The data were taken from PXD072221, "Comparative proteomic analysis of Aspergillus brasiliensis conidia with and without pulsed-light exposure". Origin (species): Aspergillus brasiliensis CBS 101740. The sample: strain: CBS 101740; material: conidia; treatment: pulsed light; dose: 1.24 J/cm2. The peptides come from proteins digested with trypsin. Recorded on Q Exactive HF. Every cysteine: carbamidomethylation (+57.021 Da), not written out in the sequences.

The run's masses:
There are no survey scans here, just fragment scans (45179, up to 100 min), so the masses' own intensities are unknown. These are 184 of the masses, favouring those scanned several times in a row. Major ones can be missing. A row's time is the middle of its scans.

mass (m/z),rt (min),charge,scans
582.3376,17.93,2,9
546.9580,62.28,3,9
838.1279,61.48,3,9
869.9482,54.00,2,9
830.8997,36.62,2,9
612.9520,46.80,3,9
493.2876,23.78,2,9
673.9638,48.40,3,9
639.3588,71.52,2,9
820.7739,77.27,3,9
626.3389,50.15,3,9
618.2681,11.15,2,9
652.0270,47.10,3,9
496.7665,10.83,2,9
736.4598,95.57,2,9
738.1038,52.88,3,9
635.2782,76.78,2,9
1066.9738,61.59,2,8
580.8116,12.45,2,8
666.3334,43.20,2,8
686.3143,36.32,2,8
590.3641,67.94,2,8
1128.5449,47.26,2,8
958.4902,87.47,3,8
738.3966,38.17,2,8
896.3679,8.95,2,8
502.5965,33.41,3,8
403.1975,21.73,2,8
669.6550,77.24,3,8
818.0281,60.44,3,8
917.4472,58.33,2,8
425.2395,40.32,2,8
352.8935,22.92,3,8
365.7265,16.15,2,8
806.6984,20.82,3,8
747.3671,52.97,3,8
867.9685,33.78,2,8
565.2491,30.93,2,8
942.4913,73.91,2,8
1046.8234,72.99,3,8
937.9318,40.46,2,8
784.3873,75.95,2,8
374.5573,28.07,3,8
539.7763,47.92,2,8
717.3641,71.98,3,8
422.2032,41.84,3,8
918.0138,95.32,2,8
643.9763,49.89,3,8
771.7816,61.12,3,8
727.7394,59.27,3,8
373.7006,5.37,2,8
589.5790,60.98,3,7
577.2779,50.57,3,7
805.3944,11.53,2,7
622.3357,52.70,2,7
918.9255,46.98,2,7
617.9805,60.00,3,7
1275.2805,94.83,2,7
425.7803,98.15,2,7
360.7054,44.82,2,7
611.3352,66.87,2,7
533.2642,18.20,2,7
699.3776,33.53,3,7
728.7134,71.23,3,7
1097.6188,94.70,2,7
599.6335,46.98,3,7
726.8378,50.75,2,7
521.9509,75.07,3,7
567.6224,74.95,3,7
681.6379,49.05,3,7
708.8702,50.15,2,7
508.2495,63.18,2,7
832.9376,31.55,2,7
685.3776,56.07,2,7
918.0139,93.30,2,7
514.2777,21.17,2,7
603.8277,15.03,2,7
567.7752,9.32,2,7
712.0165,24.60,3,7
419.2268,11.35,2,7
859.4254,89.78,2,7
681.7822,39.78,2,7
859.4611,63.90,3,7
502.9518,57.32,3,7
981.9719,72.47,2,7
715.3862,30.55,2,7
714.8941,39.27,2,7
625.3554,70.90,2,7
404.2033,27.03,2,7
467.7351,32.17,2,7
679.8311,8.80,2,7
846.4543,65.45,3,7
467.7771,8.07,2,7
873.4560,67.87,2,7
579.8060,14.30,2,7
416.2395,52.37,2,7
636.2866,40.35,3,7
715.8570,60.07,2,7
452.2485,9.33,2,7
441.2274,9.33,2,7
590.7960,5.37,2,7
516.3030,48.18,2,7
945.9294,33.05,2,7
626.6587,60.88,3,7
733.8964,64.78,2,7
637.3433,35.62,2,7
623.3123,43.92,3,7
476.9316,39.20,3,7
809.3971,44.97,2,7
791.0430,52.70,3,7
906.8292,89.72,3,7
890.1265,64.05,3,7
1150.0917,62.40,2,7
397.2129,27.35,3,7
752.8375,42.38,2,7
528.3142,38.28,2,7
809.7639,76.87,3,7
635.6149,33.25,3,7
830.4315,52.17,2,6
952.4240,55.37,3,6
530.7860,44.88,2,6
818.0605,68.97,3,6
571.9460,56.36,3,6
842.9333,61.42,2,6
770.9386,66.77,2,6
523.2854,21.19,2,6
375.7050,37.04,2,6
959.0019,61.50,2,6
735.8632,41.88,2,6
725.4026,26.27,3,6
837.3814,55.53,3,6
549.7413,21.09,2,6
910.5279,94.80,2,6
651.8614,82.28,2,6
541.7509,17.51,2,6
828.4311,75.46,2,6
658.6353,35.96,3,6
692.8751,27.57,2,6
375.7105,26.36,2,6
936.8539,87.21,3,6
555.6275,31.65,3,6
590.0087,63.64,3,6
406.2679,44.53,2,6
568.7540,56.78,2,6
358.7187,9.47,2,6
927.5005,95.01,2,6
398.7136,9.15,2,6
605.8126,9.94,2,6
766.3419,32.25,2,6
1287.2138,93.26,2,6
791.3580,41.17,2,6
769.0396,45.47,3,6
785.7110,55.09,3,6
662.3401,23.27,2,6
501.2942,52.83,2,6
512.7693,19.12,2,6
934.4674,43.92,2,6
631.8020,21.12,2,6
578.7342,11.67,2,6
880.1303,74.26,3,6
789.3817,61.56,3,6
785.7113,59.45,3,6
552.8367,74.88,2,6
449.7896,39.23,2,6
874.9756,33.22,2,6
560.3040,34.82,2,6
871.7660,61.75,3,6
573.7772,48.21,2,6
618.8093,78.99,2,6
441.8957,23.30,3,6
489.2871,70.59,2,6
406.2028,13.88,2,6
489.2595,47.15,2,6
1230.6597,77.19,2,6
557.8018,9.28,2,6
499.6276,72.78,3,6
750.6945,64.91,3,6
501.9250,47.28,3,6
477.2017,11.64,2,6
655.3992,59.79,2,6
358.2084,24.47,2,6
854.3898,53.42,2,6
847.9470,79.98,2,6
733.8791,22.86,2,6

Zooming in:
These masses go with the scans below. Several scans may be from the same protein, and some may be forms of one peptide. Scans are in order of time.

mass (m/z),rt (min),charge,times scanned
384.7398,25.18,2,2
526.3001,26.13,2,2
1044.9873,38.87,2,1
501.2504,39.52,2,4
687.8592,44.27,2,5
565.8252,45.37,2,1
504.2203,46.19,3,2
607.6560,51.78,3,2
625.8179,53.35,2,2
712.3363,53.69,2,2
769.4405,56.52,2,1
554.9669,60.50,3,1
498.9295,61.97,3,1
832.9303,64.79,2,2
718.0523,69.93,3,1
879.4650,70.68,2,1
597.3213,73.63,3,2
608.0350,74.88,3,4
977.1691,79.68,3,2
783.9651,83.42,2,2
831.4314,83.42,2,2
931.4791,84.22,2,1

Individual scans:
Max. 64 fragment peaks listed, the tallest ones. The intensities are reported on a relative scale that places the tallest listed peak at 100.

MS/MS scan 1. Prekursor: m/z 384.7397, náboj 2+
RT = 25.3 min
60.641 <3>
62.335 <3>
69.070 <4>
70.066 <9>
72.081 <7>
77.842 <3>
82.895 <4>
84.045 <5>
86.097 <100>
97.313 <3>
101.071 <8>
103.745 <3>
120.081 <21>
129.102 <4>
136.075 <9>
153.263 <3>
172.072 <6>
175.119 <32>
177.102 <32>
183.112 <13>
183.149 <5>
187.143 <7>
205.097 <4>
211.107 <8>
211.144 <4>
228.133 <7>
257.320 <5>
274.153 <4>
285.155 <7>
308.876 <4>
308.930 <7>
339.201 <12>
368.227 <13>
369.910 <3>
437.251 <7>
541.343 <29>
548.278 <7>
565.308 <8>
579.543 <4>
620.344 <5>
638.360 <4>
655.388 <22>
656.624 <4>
Fragment annotation: Imm-P = 70.066; Imm-V = 72.081; Imm-L/I = 86.097; int NG = 172.072; y1 = 175.119; int PL-CO = 183.149; b2-NH3 = 211.107; int PL = 211.144; b2 = 228.133; b3 = 285.155; y3-NH3 = 368.227; y5 = 541.343; y6-NH3 = 638.360; y6 = 655.388
Ranking:
  INGVPLR, 55%
  something else, 45%
Protein: 60S ribosomal protein L6 (ASPBRDRAFT_64478, A0A1L9UQ94), if the peptide is right

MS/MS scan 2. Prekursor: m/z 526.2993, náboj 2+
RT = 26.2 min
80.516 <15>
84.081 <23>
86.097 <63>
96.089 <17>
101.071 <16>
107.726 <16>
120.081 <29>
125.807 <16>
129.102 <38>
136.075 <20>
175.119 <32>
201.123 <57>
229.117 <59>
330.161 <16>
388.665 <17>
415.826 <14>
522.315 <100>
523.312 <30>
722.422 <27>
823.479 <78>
Fragment annotation: Imm-L/I = 86.097; y1 = 175.119; a2 = 201.123; b2 = 229.117; b3 = 330.161; y4 = 522.315; y6 = 722.422; y7 = 823.479
Ranking:
  VETSIPHLR, 98%
Protein: fumarate hydratase (ASPBRDRAFT_129876, A0A1L9UEA4)

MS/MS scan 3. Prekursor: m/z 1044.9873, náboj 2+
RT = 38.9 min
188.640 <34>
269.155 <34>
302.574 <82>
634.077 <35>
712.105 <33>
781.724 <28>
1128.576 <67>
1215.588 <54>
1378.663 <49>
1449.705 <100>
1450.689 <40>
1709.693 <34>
Fragment annotation: y11 = 1128.576; y12 = 1215.588; y13 = 1378.663; y14 = 1449.705
Ranking:
  EYM[Oxidation]SIAYSPTQNQGAASVR, 60%
  something else, 40%
Protein: SnoaL-like domain-containing protein (ASPBRDRAFT_37866, A0A1L9UV18), if the peptide is right

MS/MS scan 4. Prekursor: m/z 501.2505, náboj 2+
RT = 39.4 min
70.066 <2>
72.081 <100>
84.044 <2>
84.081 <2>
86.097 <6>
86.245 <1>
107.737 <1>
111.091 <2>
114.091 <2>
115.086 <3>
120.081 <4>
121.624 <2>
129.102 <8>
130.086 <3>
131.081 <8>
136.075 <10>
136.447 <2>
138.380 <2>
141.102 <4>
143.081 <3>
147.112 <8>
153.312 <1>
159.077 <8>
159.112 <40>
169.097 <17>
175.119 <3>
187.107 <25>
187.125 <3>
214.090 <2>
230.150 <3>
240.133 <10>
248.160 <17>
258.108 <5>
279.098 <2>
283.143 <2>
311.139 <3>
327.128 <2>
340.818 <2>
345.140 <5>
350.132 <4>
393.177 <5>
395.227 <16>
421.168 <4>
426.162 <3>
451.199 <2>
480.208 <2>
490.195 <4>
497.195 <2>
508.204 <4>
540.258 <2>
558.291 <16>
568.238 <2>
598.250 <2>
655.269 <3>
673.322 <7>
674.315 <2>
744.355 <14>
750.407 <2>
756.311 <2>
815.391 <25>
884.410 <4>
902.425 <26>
Fragment annotation: Imm-V = 72.081; Imm-K-NH3 = 84.081; int AA-CO = 115.086; Imm-F = 120.081; y1-H2O = 129.102; y1-NH3 = 130.086; int SA-CO = 131.081; Imm-Y = 136.075; int AA = 143.081; y1 = 147.112; int SA = 159.077; a2 = 159.112; b2-H2O = 169.097; b2 = 187.107; a3 = 230.150; b3-H2O = 240.133; y2 = 248.160; int AAD = 258.108; int DY = 279.098; int YF-CO = 283.143; int YF = 311.139; int SAAD = 345.140; int ADY = 350.132; y3 = 395.227; int AADY = 421.168; int DYF = 426.162; y4 = 558.291; y5 = 673.322; y6 = 744.355; y7 = 815.391; y8-H2O = 884.410; y8 = 902.425
Ranking:
  VSAADYFTK, 99%
Protein: 60S ribosomal protein L6 (ASPBRDRAFT_64478, A0A1L9UQ94)

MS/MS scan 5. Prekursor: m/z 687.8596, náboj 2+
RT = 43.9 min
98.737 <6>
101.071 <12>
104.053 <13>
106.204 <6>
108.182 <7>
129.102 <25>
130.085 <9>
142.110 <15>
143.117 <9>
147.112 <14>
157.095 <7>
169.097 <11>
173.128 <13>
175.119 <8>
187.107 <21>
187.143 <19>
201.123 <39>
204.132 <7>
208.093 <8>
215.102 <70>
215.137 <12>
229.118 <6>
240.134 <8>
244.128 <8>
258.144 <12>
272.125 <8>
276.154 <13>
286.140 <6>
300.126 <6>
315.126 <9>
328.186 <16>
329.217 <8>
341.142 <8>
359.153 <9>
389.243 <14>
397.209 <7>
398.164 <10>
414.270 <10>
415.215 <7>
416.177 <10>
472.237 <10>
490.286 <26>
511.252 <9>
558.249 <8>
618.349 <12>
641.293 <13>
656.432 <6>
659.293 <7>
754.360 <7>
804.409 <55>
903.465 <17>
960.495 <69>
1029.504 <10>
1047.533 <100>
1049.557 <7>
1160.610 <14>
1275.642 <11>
Fragment annotation: Imm-Q = 101.071; y1-H2O = 129.102; y1-NH3 = 130.085; y1 = 147.112; int GV = 157.095; int IS-CO = 173.128; a2 = 187.107; int TI-CO = 187.143; int IS = 201.123; b2 = 215.102; int TI = 215.137; int DI = 229.118; int SGV = 244.128; y2-H2O = 258.144; int GVD = 272.125; y2 = 276.154; int VDA = 286.140; int DAQ = 315.126; b3 = 328.186; int SGVD = 359.153; y3 = 389.243; b4-H2O = 397.209; b4 = 415.215; int DAQT = 416.177; b5 = 472.237; y4 = 490.286; y5 = 618.349; y7 = 804.409; y8 = 903.465; y9 = 960.495; y10-H2O = 1029.504; y10 = 1047.533; y11 = 1160.610; y12 = 1275.642
Ranking:
  VDISGVDAQTIEK, 99%
Protein: 60S ribosomal protein L6 (ASPBRDRAFT_64478, A0A1L9UQ94)

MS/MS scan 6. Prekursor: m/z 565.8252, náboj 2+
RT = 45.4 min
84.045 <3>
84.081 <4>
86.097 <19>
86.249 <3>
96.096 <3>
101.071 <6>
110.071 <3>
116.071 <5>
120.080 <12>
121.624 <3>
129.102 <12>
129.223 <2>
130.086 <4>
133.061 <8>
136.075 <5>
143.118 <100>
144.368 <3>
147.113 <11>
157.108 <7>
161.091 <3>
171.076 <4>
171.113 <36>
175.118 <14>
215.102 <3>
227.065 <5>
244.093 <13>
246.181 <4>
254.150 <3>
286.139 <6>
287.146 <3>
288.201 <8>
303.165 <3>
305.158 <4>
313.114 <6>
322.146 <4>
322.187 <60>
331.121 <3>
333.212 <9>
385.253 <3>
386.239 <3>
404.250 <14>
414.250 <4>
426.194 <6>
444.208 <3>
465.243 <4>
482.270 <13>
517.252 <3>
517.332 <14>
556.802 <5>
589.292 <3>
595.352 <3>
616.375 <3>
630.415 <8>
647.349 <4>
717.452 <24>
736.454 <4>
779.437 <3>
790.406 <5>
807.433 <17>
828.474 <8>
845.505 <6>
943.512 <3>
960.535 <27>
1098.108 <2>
Fragment annotation: Imm-Q-NH3 = 84.045; Imm-K-NH3 = 84.081; Imm-L/I = 86.097; Imm-Q = 101.071; y1-H2O = 129.102; y1-NH3 = 130.086; a2 = 143.118; y1 = 147.113; b2 = 171.113; int VD = 215.102; int DQ = 244.093; y2 = 246.181; b3 = 286.139; y3 = 333.212; y4-H2O = 386.239; y4 = 404.250; y8-H2O^2+ = 414.250; int DQSI = 444.208; y5 = 517.332; y6 = 630.415; y7 = 717.452; y8-NH3 = 828.474; y8 = 845.505; y9-NH3 = 943.512; y9 = 960.535
Ranking:
  AVDQSILASVK, 99%
Protein: 60S ribosomal protein L6 (ASPBRDRAFT_64478, A0A1L9UQ94)

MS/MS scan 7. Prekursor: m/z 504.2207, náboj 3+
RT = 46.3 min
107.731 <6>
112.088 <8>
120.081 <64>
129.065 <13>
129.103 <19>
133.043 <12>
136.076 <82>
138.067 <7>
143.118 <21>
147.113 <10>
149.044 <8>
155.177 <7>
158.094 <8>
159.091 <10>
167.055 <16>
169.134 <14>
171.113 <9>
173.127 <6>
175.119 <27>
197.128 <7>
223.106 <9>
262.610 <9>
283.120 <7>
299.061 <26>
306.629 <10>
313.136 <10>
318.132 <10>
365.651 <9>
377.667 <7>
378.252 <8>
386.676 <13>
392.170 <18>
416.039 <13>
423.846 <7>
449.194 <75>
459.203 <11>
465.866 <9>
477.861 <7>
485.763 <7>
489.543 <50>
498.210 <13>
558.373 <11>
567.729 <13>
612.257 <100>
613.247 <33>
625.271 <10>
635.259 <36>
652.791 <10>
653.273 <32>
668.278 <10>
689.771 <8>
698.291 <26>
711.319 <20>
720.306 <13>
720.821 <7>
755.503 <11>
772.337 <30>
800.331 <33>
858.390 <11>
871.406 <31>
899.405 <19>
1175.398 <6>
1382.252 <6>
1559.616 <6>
Fragment annotation: no ion series assigned
Ranking: no reliable match

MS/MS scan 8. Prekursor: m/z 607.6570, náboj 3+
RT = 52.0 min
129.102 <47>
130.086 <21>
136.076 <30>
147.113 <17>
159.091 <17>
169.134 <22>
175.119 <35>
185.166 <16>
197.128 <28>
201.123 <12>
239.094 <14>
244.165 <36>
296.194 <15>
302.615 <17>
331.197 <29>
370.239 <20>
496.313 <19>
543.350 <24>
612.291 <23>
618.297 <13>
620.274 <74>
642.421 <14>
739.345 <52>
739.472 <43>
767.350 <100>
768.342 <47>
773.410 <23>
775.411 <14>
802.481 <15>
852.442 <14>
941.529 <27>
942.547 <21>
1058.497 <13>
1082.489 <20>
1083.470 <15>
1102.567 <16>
Fragment annotation: y1-H2O = 129.102; y1-NH3 = 130.086; Imm-Y = 136.076; y1 = 147.113; int PV-CO = 169.134; int PV = 197.128; int IS = 201.123; y2 = 244.165; int PVV = 296.194; y3 = 331.197; y7^2+ = 370.239; int PVVLS = 496.313; y5 = 543.350; b5 = 620.274; y6 = 642.421; y7 = 739.472; b6 = 767.350; y9 = 941.529; b9 = 1082.489
Ranking:
  RYENGFISDPVVLSPK, 99%
Protein: Inosine-5'-monophosphate dehydrogenase (ASPBRDRAFT_42584, A0A1L9UMC6)

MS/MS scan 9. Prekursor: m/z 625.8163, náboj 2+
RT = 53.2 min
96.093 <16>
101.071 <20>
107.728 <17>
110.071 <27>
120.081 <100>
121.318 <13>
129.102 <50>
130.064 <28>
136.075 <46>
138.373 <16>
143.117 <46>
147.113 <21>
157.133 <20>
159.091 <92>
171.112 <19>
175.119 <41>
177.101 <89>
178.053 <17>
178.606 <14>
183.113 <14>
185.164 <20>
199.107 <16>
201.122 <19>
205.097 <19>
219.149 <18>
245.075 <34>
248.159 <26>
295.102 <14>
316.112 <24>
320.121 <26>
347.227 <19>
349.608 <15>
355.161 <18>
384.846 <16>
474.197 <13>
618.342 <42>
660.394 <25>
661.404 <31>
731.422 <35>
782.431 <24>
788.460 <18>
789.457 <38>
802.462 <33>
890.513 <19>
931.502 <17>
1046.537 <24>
Fragment annotation: Imm-F = 120.081; y1-H2O = 129.102; y1 = 147.113; a2 = 177.101; b2 = 205.097; y2 = 248.159; int DEA = 316.112; b3 = 320.121; y3 = 347.227; y6 = 618.342; y7 = 731.422; y8 = 802.462; y9 = 931.502; y10 = 1046.537
Ranking:
  GFDEAIAAEVTK, 99%
Protein: fumarate hydratase (ASPBRDRAFT_129876, A0A1L9UEA4)

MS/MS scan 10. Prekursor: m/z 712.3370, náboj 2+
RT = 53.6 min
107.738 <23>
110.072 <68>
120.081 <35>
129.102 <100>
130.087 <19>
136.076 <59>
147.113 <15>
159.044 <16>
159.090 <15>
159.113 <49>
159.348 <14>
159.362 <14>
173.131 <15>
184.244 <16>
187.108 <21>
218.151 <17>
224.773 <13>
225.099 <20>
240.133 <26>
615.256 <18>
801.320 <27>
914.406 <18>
Fragment annotation: Imm-H = 110.072; Imm-F = 120.081; Imm-Y = 136.076; Imm-W = 159.090; y2 = 218.151; b2 = 225.099; b5 = 615.256; b7 = 914.406
Ranking:
  HSQFDWIYEKA, 99%
Protein: Nucleoside diphosphate kinase (ASPBRDRAFT_57053, A0A1L9UCF2)

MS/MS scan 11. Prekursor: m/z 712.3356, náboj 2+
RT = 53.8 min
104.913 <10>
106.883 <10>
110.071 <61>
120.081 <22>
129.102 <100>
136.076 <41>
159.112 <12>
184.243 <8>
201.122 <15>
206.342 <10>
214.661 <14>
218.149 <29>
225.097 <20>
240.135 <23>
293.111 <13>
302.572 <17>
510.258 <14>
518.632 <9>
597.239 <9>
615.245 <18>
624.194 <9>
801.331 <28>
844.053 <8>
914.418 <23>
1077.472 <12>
The same precursor as scan 10 and at about the same time. The peaks in common include that scan's b2, b5, b7 and y2.
Fragment annotation: Imm-H = 110.071; Imm-F = 120.081; Imm-Y = 136.076; y2-NH3 = 201.122; y2 = 218.149; b2 = 225.097; int YE = 293.111; y4 = 510.258; b5-H2O = 597.239; b5 = 615.245; b6 = 801.331; b7 = 914.418; b8 = 1077.472
Ranking:
  HSQFDWIYEKA, 99%
Protein: Nucleoside diphosphate kinase (ASPBRDRAFT_57053, A0A1L9UCF2)

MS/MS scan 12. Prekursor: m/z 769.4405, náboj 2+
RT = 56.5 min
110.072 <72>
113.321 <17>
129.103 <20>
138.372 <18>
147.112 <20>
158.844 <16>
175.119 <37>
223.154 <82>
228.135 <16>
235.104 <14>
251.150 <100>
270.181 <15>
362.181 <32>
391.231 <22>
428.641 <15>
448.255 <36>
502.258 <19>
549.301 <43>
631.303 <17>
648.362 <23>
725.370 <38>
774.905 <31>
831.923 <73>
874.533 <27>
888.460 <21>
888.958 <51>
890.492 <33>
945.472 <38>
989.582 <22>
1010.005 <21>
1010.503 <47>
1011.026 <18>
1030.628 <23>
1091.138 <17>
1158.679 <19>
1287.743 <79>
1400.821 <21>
Fragment annotation: Imm-H = 110.072; y1-H2O = 129.103; y1 = 147.112; a2 = 223.154; b2 = 251.150; int GVL = 270.181; b3-H2O = 362.181; y3 = 391.231; y4 = 448.255; y5 = 549.301; y6 = 648.362; y8 = 874.533; b8 = 890.492; b9 = 989.582; y10 = 1030.628; y11 = 1158.679; y12 = 1287.743; y13 = 1400.821
Ranking:
  HLEQGVLLVTGPFK, 99%
Protein: 60S ribosomal protein L6 (ASPBRDRAFT_64478, A0A1L9UQ94)

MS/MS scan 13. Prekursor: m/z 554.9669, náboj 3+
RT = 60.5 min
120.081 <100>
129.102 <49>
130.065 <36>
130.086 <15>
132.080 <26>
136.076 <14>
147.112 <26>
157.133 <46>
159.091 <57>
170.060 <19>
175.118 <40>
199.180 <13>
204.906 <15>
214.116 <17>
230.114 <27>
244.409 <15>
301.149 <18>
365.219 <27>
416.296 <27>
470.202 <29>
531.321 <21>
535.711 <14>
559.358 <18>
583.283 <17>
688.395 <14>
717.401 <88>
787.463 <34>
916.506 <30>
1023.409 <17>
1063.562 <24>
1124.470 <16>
Fragment annotation: Imm-F = 120.081; y1-H2O = 129.102; y1-NH3 = 130.086; y1 = 147.112; Imm-W = 159.091; int AAA = 214.116; int SAA = 230.114; int SAAA = 301.149; y5 = 559.358; y6 = 688.395; y7 = 787.463; y8 = 916.506
Ranking:
  WSAAAIFEVENGKIK, 90%
Protein: SnoaL-like domain-containing protein (ASPBRDRAFT_37866, A0A1L9UV18)

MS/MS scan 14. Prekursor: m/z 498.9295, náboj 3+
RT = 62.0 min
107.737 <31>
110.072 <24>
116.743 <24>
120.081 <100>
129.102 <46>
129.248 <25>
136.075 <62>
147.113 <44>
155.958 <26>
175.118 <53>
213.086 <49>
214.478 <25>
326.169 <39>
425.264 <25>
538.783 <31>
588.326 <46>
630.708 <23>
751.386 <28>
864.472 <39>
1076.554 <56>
Fragment annotation: Imm-H = 110.072; Imm-F = 120.081; Imm-Y = 136.075; y1 = 175.118; int PD = 213.086; int PDL = 326.169; y3 = 425.264; y8^2+ = 538.783; y4 = 588.326; y5 = 751.386; y6 = 864.472; y8 = 1076.554
Ranking:
  LGFTPDLYYLHR, 99%
Protein: NADP-dependent oxidoreductase domain-containing protein (ASPBRDRAFT_307817, A0A1L9UA97)

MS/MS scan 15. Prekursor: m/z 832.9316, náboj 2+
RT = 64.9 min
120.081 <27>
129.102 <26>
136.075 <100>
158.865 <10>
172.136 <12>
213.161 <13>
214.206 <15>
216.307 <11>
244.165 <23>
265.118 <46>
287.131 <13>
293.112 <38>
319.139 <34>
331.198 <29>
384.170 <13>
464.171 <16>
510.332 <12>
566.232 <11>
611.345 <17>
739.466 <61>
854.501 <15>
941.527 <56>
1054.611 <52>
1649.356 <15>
Compared with scan 8, the neutral mass is about 156.10 Da lighter. Recurring here: that scan's y2, y3, y7 and y9. Moved by the same mass: that scan's b5 to 464.171 (b4 here).
Fragment annotation: Imm-F = 120.081; y1-H2O = 129.102; Imm-Y = 136.075; int VL = 213.161; y2 = 244.165; a2 = 265.118; b2 = 293.112; int NGF = 319.139; y3 = 331.198; b4 = 464.171; y7 = 739.466; y8 = 854.501; y9 = 941.527; y10 = 1054.611
Ranking:
  YENGFISDPVVLSPK, 99%
Protein: Inosine-5'-monophosphate dehydrogenase (ASPBRDRAFT_42584, A0A1L9UMC6)

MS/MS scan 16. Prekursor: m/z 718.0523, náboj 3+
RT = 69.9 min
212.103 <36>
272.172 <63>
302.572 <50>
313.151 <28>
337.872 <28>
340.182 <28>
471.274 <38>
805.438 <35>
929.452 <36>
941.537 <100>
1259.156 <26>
Fragment annotation: int PNT = 313.151; y8^2+ = 471.274; y14^2+ = 805.438; y8 = 941.537
Ranking:
  IDPNTPLEESIPALDEIRK via the M+2 peak, 60%
  something else, 40%
Protein: NADP-dependent oxidoreductase domain-containing protein (ASPBRDRAFT_307817, A0A1L9UA97), if the peptide is right

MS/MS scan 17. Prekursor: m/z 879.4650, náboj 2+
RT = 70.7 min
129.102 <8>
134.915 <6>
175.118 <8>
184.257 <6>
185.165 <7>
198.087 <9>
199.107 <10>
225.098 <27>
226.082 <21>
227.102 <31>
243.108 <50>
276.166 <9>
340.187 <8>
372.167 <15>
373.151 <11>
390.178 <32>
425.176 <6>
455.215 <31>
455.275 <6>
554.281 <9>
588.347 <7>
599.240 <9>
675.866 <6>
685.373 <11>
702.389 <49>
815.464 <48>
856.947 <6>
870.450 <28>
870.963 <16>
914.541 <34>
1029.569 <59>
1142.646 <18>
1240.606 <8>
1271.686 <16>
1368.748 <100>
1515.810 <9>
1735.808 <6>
Fragment annotation: y1 = 175.118; int PE-CO = 199.107; b2-H2O = 225.098; b2-NH3 = 226.082; int PE = 227.102; b2 = 243.108; y2 = 276.166; int PEI = 340.187; b3-H2O = 372.167; b3-NH3 = 373.151; b3 = 390.178; int PEID = 455.215; int PEIDV = 554.281; y5 = 588.347; b5-NH3 = 599.240; y13-H2O^2+ = 675.866; y7 = 702.389; y8 = 815.464; precursor-H2O^2+ = 870.450; y9 = 914.541; y10 = 1029.569; y11 = 1142.646; y12 = 1271.686; y13 = 1368.748; y14 = 1515.810
Ranking:
  QNFPEIDVIGGNVVTR, 99%
Protein: Inosine-5'-monophosphate dehydrogenase (ASPBRDRAFT_42584, A0A1L9UMC6)

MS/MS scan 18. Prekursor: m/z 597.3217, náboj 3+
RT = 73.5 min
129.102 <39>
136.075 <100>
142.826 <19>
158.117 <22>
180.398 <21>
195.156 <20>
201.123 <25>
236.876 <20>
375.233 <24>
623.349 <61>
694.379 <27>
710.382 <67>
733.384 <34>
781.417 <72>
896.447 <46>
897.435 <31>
Fragment annotation: Imm-Y = 136.075; int SL = 201.123; y3 = 375.233; y5 = 623.349; y6 = 710.382; b7 = 733.384; y7 = 781.417; b8 = 896.447
Ranking:
  KEAFLGSYLASTFSLR, 90%
Protein: 60S ribosomal protein L6 (ASPBRDRAFT_64478, A0A1L9UQ94)

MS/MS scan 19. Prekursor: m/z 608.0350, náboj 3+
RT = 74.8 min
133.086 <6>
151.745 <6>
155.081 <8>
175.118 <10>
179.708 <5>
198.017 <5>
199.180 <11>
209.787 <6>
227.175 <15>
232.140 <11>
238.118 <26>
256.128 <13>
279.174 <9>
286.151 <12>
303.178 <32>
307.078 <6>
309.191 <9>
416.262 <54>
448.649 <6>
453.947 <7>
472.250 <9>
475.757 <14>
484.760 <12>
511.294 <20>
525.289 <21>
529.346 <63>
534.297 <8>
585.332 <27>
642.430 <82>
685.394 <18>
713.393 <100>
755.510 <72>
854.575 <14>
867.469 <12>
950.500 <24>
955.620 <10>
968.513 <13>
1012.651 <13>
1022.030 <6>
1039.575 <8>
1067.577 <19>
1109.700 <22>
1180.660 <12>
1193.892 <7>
Fragment annotation: int PG = 155.081; y1 = 175.118; int LI-CO = 199.180; int LI = 227.175; y2 = 232.140; int PGT-H2O = 238.118; int PGT = 256.128; y3-NH3 = 286.151; y3 = 303.178; y4 = 416.262; b4 = 472.250; b9-H2O^2+ = 475.757; b9^2+ = 484.760; b10-H2O^2+ = 525.289; y5 = 529.346; b10^2+ = 534.297; b5 = 585.332; y6 = 642.430; a6 = 685.394; b6 = 713.393; y7 = 755.510; y8 = 854.575; b8 = 867.469; b9-H2O = 950.500; y9 = 955.620; b9 = 968.513; y10 = 1012.651; b10 = 1067.577; y11 = 1109.700; b11 = 1180.660
Ranking:
  VRESLQPGTVLILLAGR, 99%
Protein: 60S ribosomal protein L6 (ASPBRDRAFT_64478, A0A1L9UQ94)

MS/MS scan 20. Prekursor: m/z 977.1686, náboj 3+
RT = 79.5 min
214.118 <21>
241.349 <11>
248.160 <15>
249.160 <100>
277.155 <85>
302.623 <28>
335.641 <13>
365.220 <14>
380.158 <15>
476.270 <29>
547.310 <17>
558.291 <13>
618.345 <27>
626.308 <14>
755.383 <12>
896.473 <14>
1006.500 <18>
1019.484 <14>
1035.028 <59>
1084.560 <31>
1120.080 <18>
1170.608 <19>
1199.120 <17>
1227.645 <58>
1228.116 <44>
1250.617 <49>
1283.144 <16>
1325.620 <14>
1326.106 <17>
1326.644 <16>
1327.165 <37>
Fragment annotation: y2 = 248.160; a2 = 249.160; b2 = 277.155; y4 = 476.270; y5 = 547.310; y6 = 618.345; y20^2+ = 1035.028; y21^2+ = 1084.560; y22^2+ = 1120.080; y23^2+ = 1170.608; y24^2+ = 1199.120; y25^2+ = 1227.645; y12 = 1250.617; b26-H2O^2+ = 1283.144; y27^2+ = 1327.165
Ranking:
  YLAQGGTAVGTGLNTFKGFDEAIAAEVTK, 90%
Protein: fumarate hydratase (ASPBRDRAFT_129876, A0A1L9UEA4)

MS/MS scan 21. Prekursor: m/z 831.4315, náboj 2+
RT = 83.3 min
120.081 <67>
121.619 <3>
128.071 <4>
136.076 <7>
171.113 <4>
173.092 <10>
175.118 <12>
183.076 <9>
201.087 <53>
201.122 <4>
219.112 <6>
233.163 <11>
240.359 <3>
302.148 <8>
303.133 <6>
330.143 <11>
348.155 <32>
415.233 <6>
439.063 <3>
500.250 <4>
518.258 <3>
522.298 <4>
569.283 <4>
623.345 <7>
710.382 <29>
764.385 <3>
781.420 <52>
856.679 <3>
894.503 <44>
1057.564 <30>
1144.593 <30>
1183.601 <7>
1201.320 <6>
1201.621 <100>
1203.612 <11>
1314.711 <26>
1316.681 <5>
Compared with scan 18, this peptide measures about 128.09 Da lighter. Shared peaks include scan 18's y5, y6 and y7.
Fragment annotation: Imm-F = 120.081; Imm-Y = 136.076; int LG = 171.113; a2 = 173.092; y1 = 175.118; b2-H2O = 183.076; b2 = 201.087; int SL = 201.122; int AF = 219.112; b3-H2O = 330.143; b3 = 348.155; b5-H2O = 500.250; b5 = 518.258; y4 = 522.298; y5 = 623.345; y6 = 710.382; y7-NH3 = 764.385; y7 = 781.420; y8 = 894.503; y9 = 1057.564; y10 = 1144.593; y11-H2O = 1183.601; y11 = 1201.621; y12 = 1314.711
Ranking:
  EAFLGSYLASTFSLR, 99%
Protein: 60S ribosomal protein L6 (ASPBRDRAFT_64478, A0A1L9UQ94)

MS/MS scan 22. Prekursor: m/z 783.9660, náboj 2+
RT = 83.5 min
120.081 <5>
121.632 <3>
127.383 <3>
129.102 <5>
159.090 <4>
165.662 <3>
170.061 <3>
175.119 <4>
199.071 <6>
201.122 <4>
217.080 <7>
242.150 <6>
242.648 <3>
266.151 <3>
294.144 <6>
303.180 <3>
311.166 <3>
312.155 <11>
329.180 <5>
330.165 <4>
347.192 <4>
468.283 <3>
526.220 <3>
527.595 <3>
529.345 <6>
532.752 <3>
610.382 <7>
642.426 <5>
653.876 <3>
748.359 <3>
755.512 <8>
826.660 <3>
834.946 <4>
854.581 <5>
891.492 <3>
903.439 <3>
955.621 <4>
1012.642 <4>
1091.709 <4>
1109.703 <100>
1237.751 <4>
Relative to scan 19, the neutral mass is about 255.17 Da lighter. Shared peaks include scan 19's y3, y5, y6, y7, y8, y9, y10 and y11. Shifted by that mass: scan 19's b4 to 217.080 (b2 here), b5 to 330.165 (b3 here).
Fragment annotation: y1 = 175.119; b2-H2O = 199.071; int SL = 201.122; b2 = 217.080; int LQ = 242.150; y3 = 303.180; b3-H2O = 312.155; int SLQ = 329.180; b3 = 330.165; int PGTVL = 468.283; y5 = 529.345; y12-H2O^2+ = 610.382; y6 = 642.426; y7 = 755.512; y8 = 854.581; y9 = 955.621; y10 = 1012.642; y11-H2O = 1091.709; y11 = 1109.703; y12 = 1237.751
Ranking:
  ESLQPGTVLILLAGR, 99%
Protein: 60S ribosomal protein L6 (ASPBRDRAFT_64478, A0A1L9UQ94)

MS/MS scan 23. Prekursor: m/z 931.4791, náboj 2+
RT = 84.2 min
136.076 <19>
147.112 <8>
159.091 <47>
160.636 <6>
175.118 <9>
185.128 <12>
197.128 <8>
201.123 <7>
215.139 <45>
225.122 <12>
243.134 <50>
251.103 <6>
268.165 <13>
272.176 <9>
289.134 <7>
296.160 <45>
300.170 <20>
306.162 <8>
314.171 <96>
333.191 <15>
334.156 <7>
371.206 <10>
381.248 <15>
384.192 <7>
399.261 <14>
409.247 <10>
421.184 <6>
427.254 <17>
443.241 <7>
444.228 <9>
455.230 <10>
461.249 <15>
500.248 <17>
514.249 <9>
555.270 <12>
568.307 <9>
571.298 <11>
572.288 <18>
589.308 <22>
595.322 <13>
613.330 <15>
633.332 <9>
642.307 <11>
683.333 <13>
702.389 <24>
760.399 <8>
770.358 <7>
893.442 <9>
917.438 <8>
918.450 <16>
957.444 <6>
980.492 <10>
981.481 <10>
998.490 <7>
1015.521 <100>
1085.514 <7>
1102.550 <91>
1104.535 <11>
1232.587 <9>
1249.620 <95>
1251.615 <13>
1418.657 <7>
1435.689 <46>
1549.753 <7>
Fragment annotation: y1 = 147.112; Imm-W = 159.091; int IA = 185.128; a2 = 215.139; b2-H2O = 225.122; b2 = 243.134; int LW-CO = 272.176; b3-H2O = 296.160; int LW = 300.170; b3 = 314.171; y2 = 333.191; int WF = 334.156; int ALW = 371.206; a4 = 399.261; b4-H2O = 409.247; int WFS = 421.184; b4 = 427.254; y3-H2O = 443.241; y3-NH3 = 444.228; y3 = 461.249; y4-H2O = 571.298; y4-NH3 = 572.288; y4 = 589.308; b5-H2O = 595.322; b5 = 613.330; int PSELQQ = 683.333; y5 = 702.389; b6 = 760.399; y8-NH3 = 998.490; y8 = 1015.521; y9-NH3 = 1085.514; y9 = 1102.550; y10-NH3 = 1232.587; y10 = 1249.620; y11-NH3 = 1418.657; y11 = 1435.689
Ranking:
  EIALWFSPSELQQWK, 99%
Protein: Nucleoside diphosphate kinase (ASPBRDRAFT_57053, A0A1L9UCF2)

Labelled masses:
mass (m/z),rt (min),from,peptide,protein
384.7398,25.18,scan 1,INGVPLR (uncertain),"60S ribosomal protein L6 (A0A1L9UQ94), if the peptide is right"
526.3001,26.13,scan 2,VETSIPHLR,fumarate hydratase (A0A1L9UEA4)
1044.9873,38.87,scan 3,EYM[Oxidation]SIAYSPTQNQGAASVR (uncertain),"SnoaL-like domain-containing protein (A0A1L9UV18), if the peptide is right"
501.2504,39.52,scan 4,VSAADYFTK,60S ribosomal protein L6 (A0A1L9UQ94)
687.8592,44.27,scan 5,VDISGVDAQTIEK,60S ribosomal protein L6 (A0A1L9UQ94)
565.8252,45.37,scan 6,AVDQSILASVK,60S ribosomal protein L6 (A0A1L9UQ94)
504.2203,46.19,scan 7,unknown,-
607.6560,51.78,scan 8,RYENGFISDPVVLSPK,Inosine-5'-monophosphate dehydrogenase (A0A1L9UMC6)
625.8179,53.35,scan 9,GFDEAIAAEVTK,fumarate hydratase (A0A1L9UEA4)
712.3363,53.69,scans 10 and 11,HSQFDWIYEKA,Nucleoside diphosphate kinase (A0A1L9UCF2)
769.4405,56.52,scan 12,HLEQGVLLVTGPFK,60S ribosomal protein L6 (A0A1L9UQ94)
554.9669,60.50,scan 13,WSAAAIFEVENGKIK,SnoaL-like domain-containing protein (A0A1L9UV18)
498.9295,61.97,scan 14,LGFTPDLYYLHR,NADP-dependent oxidoreductase domain-containing protein (A0A1L9UA97)
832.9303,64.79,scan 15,YENGFISDPVVLSPK,Inosine-5'-monophosphate dehydrogenase (A0A1L9UMC6)
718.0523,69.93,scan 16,IDPNTPLEESIPALDEIRK via the M+2 peak (uncertain),"NADP-dependent oxidoreductase domain-containing protein (A0A1L9UA97), if the peptide is right"
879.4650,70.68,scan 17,QNFPEIDVIGGNVVTR,Inosine-5'-monophosphate dehydrogenase (A0A1L9UMC6)
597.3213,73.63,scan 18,KEAFLGSYLASTFSLR,60S ribosomal protein L6 (A0A1L9UQ94)
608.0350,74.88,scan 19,VRESLQPGTVLILLAGR,60S ribosomal protein L6 (A0A1L9UQ94)
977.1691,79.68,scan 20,YLAQGGTAVGTGLNTFKGFDEAIAAEVTK,fumarate hydratase (A0A1L9UEA4)
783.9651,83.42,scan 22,ESLQPGTVLILLAGR,60S ribosomal protein L6 (A0A1L9UQ94)
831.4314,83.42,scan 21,EAFLGSYLASTFSLR,60S ribosomal protein L6 (A0A1L9UQ94)
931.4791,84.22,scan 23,EIALWFSPSELQQWK,Nucleoside diphosphate kinase (A0A1L9UCF2)

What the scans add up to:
- Scans 2, 9 and 20: 3 peptides of fumarate hydratase (ASPBRDRAFT_129876, A0A1L9UEA4). These scans cover residues 296-333 of its 547 residues.
- Scans 4, 5, 6, 12, 18, 19, 21 and 22: 8 peptides of 60S ribosomal protein L6 (ASPBRDRAFT_64478, A0A1L9UQ94). These scans cover residues 50-66, 77-90, 111-132 and 166-192 of its 202 residues. Scan 1 may belong here too.
- Scans 8, 15 and 17: 3 peptides of Inosine-5'-monophosphate dehydrogenase (ASPBRDRAFT_42584, A0A1L9UMC6). These scans cover residues 40-55 and 220-235 of its 456 residues.
- Scans 10, 11 and 23: 2 peptides of Nucleoside diphosphate kinase (ASPBRDRAFT_57053, A0A1L9UCF2). These scans cover residues 128-153 of its 153 residues.